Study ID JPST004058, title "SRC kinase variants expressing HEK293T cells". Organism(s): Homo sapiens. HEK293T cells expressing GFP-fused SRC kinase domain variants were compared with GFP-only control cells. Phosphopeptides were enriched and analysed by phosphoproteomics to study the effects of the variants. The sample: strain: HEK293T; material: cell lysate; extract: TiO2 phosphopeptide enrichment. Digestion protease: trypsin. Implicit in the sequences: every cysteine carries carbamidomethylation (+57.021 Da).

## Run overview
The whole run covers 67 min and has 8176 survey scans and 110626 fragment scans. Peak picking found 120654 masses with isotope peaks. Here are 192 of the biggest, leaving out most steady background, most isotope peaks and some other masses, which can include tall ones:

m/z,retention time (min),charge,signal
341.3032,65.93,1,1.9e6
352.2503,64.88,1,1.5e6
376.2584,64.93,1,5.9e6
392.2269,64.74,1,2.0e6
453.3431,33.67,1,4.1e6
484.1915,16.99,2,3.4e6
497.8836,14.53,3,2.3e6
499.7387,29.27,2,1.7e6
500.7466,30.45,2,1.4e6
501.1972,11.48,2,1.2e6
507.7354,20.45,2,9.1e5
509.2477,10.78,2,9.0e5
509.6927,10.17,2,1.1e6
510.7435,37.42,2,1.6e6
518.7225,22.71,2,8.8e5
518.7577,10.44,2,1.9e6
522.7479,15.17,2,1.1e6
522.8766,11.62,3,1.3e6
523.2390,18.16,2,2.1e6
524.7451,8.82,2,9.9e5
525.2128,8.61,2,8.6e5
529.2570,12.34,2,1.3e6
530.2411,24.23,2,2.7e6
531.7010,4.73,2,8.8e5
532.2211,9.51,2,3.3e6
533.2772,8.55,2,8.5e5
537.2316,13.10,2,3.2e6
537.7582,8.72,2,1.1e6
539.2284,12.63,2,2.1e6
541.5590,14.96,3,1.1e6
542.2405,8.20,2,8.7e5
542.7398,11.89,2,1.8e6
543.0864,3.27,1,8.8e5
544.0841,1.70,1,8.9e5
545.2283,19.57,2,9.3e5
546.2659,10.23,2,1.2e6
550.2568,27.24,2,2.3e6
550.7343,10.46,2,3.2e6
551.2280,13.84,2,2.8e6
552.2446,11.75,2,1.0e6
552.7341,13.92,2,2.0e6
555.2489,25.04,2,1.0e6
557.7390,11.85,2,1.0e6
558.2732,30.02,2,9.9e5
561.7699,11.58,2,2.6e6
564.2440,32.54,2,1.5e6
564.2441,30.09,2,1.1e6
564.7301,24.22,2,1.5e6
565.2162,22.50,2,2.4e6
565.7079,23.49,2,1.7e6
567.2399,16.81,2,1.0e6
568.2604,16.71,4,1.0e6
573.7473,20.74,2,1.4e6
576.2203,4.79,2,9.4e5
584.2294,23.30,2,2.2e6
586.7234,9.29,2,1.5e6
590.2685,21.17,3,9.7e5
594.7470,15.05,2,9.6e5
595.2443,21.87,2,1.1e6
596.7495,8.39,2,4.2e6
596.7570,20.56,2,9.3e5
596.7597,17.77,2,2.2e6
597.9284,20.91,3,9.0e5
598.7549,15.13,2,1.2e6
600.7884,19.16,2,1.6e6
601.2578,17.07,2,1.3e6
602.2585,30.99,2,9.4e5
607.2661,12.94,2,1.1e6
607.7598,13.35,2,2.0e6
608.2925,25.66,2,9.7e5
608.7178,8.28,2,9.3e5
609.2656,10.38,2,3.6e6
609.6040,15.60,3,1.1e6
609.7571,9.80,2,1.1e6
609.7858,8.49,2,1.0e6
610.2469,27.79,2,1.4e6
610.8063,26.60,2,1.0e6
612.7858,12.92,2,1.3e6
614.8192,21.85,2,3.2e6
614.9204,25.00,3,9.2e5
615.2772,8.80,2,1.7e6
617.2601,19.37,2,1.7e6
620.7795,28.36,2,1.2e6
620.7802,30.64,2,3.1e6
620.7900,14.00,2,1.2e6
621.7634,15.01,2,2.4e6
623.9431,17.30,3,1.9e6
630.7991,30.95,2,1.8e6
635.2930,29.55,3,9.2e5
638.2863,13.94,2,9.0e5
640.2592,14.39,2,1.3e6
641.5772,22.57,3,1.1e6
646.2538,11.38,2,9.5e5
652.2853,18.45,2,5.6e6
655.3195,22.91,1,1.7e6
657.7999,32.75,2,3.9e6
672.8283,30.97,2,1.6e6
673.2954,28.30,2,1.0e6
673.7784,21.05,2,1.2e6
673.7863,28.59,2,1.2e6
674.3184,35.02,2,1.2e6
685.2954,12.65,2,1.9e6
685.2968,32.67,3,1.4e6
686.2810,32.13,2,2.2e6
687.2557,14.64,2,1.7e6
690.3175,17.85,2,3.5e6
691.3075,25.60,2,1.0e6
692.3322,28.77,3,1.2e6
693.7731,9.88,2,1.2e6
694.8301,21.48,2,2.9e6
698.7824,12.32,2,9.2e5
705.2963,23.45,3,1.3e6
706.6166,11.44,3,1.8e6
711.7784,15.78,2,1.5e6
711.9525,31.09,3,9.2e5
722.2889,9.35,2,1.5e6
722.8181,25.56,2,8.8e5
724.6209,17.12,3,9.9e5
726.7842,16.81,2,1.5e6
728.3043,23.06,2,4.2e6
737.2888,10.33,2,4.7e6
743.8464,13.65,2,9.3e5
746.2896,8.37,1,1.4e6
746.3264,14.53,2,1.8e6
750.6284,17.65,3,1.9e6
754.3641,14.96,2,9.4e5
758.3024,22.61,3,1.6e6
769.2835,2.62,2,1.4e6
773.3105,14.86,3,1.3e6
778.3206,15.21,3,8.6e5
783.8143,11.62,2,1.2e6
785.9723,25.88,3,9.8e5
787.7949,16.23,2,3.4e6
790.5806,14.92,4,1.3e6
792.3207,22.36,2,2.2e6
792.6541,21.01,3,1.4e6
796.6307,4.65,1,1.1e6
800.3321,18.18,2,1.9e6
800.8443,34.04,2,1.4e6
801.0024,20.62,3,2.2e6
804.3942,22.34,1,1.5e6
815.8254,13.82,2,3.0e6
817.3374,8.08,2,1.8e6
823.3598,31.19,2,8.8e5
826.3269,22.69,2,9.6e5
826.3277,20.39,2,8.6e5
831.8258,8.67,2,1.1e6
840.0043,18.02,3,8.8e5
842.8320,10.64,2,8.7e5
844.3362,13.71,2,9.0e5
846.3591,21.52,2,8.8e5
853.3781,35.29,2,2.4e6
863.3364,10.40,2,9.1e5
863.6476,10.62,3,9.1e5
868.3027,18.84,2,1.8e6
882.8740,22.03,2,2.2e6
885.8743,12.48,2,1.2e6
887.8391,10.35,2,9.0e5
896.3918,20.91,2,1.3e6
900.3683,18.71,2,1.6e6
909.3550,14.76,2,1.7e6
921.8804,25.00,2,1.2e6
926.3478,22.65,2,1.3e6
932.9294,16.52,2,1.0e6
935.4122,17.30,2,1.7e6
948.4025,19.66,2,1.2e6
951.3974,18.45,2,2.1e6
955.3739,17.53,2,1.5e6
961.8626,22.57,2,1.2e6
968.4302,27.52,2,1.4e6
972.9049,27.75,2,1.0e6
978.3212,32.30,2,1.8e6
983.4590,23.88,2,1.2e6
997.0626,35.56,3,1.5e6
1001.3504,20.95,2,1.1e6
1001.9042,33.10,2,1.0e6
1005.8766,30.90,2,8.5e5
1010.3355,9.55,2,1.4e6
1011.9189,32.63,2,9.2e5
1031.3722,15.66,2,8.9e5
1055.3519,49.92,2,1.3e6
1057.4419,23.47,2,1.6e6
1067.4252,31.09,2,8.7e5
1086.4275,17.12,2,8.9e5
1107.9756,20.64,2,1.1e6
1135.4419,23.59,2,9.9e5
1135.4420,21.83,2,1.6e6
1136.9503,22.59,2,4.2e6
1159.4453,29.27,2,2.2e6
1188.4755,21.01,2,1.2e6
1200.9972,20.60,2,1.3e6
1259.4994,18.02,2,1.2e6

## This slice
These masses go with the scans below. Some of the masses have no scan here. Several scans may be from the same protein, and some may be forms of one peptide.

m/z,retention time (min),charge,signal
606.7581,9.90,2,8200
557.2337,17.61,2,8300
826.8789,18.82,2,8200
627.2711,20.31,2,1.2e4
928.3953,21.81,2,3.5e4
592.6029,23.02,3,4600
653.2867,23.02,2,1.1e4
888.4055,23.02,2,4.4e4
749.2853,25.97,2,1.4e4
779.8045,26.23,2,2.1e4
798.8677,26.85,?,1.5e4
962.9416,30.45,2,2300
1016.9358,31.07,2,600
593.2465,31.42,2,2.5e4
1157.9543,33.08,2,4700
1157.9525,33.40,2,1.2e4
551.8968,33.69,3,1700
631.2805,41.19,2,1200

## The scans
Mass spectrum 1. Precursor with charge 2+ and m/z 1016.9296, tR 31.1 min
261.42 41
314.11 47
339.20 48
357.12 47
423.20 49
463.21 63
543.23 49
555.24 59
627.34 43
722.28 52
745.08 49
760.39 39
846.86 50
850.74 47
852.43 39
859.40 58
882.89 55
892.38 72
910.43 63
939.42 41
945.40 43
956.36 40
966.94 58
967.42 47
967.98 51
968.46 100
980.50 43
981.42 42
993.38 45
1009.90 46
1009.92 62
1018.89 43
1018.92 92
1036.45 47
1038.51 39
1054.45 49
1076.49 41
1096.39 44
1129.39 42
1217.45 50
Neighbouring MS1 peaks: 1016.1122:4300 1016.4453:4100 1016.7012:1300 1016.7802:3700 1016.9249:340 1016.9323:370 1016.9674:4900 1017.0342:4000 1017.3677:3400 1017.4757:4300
Assignment: AVEYFQDNSPDS[+79.9663]PELNK
ID confidence: highly likely
Other candidates: AVEYFQDNS[+79.9663]PDSPELNK (less likely)
Too few site-determining ions to place the modification firmly.
Ions assigned (best match):
463.21: b4
882.89: y15-H3PO4++
939.42: a8
967.42: b8
968.46: y9-H3PO4
981.42: y16++
1036.45: b9-H2O
1054.45: b9

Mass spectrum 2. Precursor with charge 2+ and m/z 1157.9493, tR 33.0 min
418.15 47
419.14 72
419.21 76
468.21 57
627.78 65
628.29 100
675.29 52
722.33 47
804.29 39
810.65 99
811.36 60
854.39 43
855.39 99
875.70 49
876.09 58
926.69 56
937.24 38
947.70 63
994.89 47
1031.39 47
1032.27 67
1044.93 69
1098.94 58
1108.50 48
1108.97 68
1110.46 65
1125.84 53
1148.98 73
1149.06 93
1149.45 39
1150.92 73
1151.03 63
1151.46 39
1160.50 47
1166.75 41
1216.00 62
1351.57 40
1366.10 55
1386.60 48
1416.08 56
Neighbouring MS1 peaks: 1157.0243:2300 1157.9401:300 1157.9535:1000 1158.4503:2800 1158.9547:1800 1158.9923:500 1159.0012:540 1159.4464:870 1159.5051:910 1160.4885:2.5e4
Assignment: GPVSGTEPEPVYS[+79.9663]MEAADY[+79.9663]R
ID confidence: more likely than not
Other candidates: GPVSGTEPEPVY[+79.9663]SMEAADY[+79.9663]R (less likely)
Too few site-determining ions to place the modification firmly.
Ions assigned (best match):
418.15: y2
804.29: y6
854.39: b9
1031.39: y17++
1108.97: prec-H3PO4++
1149.45: prec-NH3++

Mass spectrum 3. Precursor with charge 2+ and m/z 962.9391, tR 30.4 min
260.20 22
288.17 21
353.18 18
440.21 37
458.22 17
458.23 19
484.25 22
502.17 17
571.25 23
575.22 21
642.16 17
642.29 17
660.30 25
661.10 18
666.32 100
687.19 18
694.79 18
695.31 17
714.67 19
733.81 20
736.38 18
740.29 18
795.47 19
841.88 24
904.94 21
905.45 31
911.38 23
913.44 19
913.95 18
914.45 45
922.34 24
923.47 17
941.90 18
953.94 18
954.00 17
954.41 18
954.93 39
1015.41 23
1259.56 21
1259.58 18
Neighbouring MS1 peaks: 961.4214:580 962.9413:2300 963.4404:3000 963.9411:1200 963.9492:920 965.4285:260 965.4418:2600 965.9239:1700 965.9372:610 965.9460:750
Assignment: ELQSMADQEQVS[+79.9663]PAAIK
ID confidence: highly likely
Ions assigned:
260.20: y2
353.18: b3-H2O
440.21: b4-H2O
458.22: b4
571.25: b5-H2O
642.29: b6-H2O
660.30: b6
666.32: y6
795.47: y8-H3PO4
841.88: y15++
913.95: prec-H3PO4++
953.94: prec-H2O++
954.41: prec-NH3++
1015.41: b9-NH3
1259.56: b11

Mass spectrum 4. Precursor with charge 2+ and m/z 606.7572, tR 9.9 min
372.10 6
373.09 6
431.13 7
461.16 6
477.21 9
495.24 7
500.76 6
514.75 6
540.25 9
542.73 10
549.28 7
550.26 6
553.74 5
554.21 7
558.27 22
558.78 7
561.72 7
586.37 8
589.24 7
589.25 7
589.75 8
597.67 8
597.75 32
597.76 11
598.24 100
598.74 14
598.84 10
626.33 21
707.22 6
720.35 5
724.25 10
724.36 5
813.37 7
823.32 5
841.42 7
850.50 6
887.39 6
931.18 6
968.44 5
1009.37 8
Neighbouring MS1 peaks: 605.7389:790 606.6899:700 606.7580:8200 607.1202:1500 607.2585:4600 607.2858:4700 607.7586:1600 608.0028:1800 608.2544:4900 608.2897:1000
Assignment: QY[+79.9663]SQHGLDGK
ID confidence: almost certain
Ions assigned:
372.10: b2
431.13: a3
542.73: y9++
597.75: prec-H2O++
598.24: prec-NH3++
626.33: y6
707.22: b5-NH3
724.25: b5
841.42: y8
1009.37: b8

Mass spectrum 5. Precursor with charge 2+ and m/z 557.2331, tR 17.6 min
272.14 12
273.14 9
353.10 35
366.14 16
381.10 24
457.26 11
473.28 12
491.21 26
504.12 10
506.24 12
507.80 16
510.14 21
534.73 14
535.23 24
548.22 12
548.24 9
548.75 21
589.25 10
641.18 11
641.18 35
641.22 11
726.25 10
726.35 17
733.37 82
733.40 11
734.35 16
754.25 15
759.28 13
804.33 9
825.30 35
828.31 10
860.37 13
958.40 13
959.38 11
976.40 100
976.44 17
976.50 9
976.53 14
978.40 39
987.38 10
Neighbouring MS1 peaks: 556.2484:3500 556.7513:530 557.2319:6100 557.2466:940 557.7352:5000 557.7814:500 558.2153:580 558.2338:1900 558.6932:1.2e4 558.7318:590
Assignment: HY[+79.9663]EMLANR
ID confidence: almost certain
Ions assigned:
353.10: a2
381.10: b2
473.28: y4
504.12: int(Y[+79.9663]EM)
510.14: b3
548.22: prec-H2O++
641.18: b4
733.37: y6
754.25: b5
825.30: b6
958.40: y7-H2O
959.38: y7-NH3
976.40: y7

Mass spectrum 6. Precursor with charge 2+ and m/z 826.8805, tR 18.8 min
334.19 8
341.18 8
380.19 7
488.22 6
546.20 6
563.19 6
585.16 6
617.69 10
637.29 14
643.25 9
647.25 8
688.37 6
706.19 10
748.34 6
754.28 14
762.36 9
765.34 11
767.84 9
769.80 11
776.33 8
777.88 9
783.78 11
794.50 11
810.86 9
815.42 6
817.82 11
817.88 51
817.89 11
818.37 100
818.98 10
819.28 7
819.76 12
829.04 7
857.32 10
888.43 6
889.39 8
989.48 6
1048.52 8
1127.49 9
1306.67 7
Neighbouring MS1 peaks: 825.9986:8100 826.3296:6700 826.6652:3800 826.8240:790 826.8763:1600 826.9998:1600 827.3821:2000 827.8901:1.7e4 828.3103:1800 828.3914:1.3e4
Assignment: EHIEQQIQTY[+79.9663]QR
ID confidence: highly likely
Other candidates: EHIEQQIQT[+79.9663]YQR (less likely)
Too few site-determining ions to place the modification firmly.
Ions assigned (best match):
380.19: b3
546.20: y3
637.29: b5
647.25: y4
748.34: b6-NH3
762.36: y11++
765.34: b6
777.88: prec-H3PO4++
817.88: prec-H2O++
818.37: prec-NH3++
989.48: b8-NH3
1127.49: y8-NH3

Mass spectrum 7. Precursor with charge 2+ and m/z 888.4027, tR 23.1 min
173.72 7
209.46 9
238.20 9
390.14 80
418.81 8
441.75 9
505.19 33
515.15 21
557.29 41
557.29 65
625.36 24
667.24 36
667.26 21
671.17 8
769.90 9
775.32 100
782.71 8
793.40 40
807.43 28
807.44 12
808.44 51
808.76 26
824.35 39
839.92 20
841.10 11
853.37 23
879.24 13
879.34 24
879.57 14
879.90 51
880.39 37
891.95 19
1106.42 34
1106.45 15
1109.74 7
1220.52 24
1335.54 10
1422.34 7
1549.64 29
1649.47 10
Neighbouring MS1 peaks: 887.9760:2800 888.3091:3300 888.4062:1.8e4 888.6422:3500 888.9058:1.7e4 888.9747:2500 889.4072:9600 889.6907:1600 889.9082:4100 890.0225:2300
Assignment: LISQDIHSNTYNY[+79.9663]K
ID confidence: highly likely
Ions assigned:
390.14: y2
557.29: b5
667.24: y4
775.32: y12++
807.44: b7
879.90: prec-NH3++
1106.42: y8
1549.64: y12

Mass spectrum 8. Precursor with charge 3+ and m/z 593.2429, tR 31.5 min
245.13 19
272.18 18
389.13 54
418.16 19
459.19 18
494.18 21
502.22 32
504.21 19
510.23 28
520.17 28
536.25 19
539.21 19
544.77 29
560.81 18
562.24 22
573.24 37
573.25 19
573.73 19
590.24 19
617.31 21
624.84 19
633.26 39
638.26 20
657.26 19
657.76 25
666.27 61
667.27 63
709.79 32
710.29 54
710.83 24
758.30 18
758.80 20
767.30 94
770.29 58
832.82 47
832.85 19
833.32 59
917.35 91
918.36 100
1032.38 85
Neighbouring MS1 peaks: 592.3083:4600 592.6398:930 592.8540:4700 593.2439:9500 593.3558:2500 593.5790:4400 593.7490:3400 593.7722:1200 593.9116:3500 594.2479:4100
Assignment: IMDSGELDFY[+79.9663]QHDK
ID confidence: almost certain
Ions assigned:
245.13: b2
389.13: int(DSGE)
504.21: b5
510.23: y4-NH3
573.24: y8++
633.26: b6
657.26: y10-H2O++
657.76: y10-NH3++
666.27: y10++
709.79: y11++
710.29: y11++ 13C
758.30: y12-H2O++
758.80: b12++
767.30: y12++
770.29: y5
832.82: y13++
833.32: y13++ 13C
917.35: y6
918.36: y6 13C
1032.38: y7

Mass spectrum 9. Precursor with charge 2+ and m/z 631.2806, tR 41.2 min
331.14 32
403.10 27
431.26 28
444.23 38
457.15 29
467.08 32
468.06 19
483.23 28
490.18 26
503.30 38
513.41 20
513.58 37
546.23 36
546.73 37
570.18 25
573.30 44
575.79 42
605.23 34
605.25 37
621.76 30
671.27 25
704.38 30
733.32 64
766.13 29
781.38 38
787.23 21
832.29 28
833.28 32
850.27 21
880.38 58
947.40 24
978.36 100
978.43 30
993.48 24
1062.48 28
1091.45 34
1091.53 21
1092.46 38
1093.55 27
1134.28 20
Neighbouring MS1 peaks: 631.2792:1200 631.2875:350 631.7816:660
Assignment: AVLFCLS[+79.9663]EDK
ID confidence: almost certain
Ions assigned:
431.26: b4
546.23: y8++
546.73: y8++ 13C
573.30: b5-H2O
671.27: y5
704.38: b6
733.32: y6-H3PO4
880.38: y7-H3PO4
978.36: y7
993.48: y8-H3PO4
1091.45: y8
1092.46: y8 13C

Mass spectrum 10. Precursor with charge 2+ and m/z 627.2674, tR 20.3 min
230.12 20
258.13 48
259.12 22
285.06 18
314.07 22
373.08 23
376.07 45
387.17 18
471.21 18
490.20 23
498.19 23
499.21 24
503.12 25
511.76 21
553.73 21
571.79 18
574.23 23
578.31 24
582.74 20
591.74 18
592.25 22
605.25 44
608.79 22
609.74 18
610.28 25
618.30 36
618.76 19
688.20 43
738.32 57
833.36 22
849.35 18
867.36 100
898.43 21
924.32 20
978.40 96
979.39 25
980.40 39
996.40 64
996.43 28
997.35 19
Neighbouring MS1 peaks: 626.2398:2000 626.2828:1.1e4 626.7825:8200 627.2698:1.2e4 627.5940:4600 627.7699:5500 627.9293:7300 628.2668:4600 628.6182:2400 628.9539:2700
Assignment: no confident match

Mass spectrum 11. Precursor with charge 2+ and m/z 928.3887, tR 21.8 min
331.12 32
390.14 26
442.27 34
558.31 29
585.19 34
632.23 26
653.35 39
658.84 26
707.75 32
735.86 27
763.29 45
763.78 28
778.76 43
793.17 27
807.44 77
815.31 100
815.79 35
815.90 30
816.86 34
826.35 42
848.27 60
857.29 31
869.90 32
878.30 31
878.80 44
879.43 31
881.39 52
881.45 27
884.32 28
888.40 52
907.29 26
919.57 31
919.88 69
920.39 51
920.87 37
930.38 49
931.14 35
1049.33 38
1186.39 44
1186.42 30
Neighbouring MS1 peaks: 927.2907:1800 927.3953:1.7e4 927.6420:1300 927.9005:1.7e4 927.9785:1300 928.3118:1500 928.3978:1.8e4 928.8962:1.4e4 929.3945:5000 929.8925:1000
Relative to scan 7, the neutral mass is about 79.97 Da heavier. Shared peaks include scan 7's b7 and y2. Moved by the same mass, divided by the ion's charge: that scan's y8 to 1186.39, y12++ to 815.31.
Assignment: LISQDIHSNTY[+79.9663]NY[+79.9663]K
ID confidence: highly likely
Ions assigned:
390.14: y2
442.27: b4
585.19: y8-NH3++
653.35: b6-NH3
707.75: y10++
807.44: b7
815.31: y12++
848.27: y5
919.88: prec-NH3++
1049.33: y7
1186.39: y8

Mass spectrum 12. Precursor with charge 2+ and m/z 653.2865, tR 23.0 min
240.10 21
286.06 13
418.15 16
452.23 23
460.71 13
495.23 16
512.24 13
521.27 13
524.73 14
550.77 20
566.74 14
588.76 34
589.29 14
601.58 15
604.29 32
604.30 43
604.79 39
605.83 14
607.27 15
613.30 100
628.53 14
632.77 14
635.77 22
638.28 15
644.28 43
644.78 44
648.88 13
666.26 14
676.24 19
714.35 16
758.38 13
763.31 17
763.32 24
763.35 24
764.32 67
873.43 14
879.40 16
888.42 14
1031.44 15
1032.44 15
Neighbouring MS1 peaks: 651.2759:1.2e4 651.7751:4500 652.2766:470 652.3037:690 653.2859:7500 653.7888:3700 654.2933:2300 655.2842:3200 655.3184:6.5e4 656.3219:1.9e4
Assignment: [+42.0106]-SQERPTFY[+79.9663]R
ID confidence: almost certain
Ions assigned:
240.10: b2-H2O
418.15: y2
524.73: y7++
588.76: y8++
604.30: prec-H3PO4++
644.28: prec-H2O++
644.78: prec-H2O++ 13C
666.26: y4
763.31: y5
888.42: b7
1031.44: y7-NH3
1032.44: y7-NH3 13C

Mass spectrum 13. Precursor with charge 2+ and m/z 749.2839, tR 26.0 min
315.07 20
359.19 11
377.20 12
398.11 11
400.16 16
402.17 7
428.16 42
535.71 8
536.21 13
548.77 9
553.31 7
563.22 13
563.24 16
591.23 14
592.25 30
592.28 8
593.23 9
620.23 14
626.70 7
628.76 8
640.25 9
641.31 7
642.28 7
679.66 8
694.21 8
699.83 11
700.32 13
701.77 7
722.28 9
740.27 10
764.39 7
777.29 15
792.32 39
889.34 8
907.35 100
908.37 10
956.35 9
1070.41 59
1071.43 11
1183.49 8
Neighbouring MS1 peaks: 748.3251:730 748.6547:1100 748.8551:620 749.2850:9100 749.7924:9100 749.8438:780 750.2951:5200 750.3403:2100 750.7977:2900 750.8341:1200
Assignment: Y[+79.9663]ALYDATY[+79.9663]ETK
ID confidence: almost certain
Ions assigned:
315.07: b2
359.19: y3-H2O
377.20: y3
400.16: a3
428.16: b3
535.71: y8++
563.22: a4
591.23: b4
592.25: y9++
620.23: y4
740.27: prec-H2O++
777.29: b6
792.32: y6
889.34: y7-H2O
907.35: y7
1070.41: y8
1183.49: y9

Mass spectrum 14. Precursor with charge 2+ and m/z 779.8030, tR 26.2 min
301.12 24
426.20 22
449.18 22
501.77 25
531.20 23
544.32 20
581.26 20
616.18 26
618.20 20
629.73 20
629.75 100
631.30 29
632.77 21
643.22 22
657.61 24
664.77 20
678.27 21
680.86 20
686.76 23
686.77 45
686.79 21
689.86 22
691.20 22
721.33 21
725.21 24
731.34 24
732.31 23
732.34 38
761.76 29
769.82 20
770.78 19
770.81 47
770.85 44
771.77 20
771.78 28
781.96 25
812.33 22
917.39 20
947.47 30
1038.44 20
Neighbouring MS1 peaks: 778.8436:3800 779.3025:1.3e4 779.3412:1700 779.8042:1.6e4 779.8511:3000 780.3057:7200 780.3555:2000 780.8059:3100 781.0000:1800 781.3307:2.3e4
Assignment: GENPFTDS[+79.9663]PEEEK
ID confidence: more likely than not
Other candidates: GENPFT[+79.9663]DSPEEEK (less likely)
Too few site-determining ions to place the modification firmly.
Ions assigned (best match):
629.75: y10++
631.30: y5
678.27: y11-NH3++
686.77: y11++
770.81: prec-H2O++

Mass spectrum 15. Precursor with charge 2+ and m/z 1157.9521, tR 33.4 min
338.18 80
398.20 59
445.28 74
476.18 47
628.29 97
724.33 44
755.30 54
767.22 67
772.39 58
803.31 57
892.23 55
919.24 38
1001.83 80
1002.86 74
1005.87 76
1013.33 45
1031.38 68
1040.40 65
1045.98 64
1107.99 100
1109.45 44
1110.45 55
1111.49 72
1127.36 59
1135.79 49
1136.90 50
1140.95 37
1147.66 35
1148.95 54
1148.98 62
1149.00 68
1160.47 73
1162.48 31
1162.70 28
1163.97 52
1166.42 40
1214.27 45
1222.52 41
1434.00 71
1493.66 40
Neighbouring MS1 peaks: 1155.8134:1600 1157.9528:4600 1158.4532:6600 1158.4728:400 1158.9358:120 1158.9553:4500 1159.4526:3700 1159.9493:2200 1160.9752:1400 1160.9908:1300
Assignment: GPVSGTEPEPVY[+79.9663]S[+79.9663]MEAADYR
ID confidence: highly likely
Ions assigned:
338.18: y2
398.20: b5
628.29: b7
724.33: y6
1031.38: y17++
1148.95: prec-H2O++

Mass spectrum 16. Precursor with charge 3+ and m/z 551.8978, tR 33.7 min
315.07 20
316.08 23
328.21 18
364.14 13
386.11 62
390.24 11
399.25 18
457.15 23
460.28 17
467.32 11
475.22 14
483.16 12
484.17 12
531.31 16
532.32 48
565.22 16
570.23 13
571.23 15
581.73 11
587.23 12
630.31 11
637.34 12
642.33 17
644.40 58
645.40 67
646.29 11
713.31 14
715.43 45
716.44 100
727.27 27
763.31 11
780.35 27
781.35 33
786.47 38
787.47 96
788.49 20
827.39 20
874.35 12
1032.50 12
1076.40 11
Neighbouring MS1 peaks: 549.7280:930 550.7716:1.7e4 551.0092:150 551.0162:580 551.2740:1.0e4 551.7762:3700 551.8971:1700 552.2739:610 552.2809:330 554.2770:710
Assignment: EIHDGLDFY[+79.9663]YSSK
ID confidence: less likely
Other candidates: EIHDGLDFYY[+79.9663]SSK (less likely)
Too few site-determining ions to place the modification firmly.
Ions assigned (best match):
364.14: y5++
571.23: y9-H2O++
727.27: y5
780.35: b7
874.35: y6

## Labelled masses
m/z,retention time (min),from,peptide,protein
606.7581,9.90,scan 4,QY[+79.9663]SQHGLDGK,EXOC7
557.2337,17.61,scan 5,HY[+79.9663]EMLANR,SEC23B
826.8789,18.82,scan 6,EHIEQQIQTY[+79.9663]QR (site uncertain),EXOC7
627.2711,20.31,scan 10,unassigned,-
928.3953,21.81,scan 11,LISQDIHSNTY[+79.9663]NY[+79.9663]K,NMD3
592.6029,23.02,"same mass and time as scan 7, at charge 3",LISQDIHSNTYNY[+79.9663]K,NMD3
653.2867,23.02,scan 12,[+42.0106]-SQERPTFY[+79.9663]R,MAPK14
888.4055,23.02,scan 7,LISQDIHSNTYNY[+79.9663]K,NMD3
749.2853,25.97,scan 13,Y[+79.9663]ALYDATY[+79.9663]ETK,CFL1 (or a close relative)
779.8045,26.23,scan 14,GENPFTDS[+79.9663]PEEEK (site uncertain),AKAP8L
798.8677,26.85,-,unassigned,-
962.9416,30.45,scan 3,ELQSMADQEQVS[+79.9663]PAAIK,PYCR1
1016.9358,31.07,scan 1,AVEYFQDNSPDS[+79.9663]PELNK (site uncertain),EXOC7
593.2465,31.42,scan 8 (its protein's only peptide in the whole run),IMDSGELDFY[+79.9663]QHDK,GMEB2 (rests on one peptide)
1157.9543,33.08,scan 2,GPVSGTEPEPVYS[+79.9663]MEAADY[+79.9663]R (site uncertain),CTTN
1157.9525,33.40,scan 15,GPVSGTEPEPVY[+79.9663]S[+79.9663]MEAADYR,CTTN
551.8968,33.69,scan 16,EIHDGLDFY[+79.9663]YSSK (only a guess),"NMD3, if the peptide is right"
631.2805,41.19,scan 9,AVLFCLS[+79.9663]EDK,CFL1

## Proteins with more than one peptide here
- Scans 1, 4 and 6: 3 peptides of Exocyst complex component 7 (EXOC7, Q9UPT5). These scans cover residues 122-138, 281-290 and 610-621 of its 735 residues.
- Scans 9 and 13: 2 peptides of Cofilin-1 (CFL1, P23528). These scans cover residues 35-44 and 82-92 of its 166 residues. 1 of the peptides could also come from a close relative.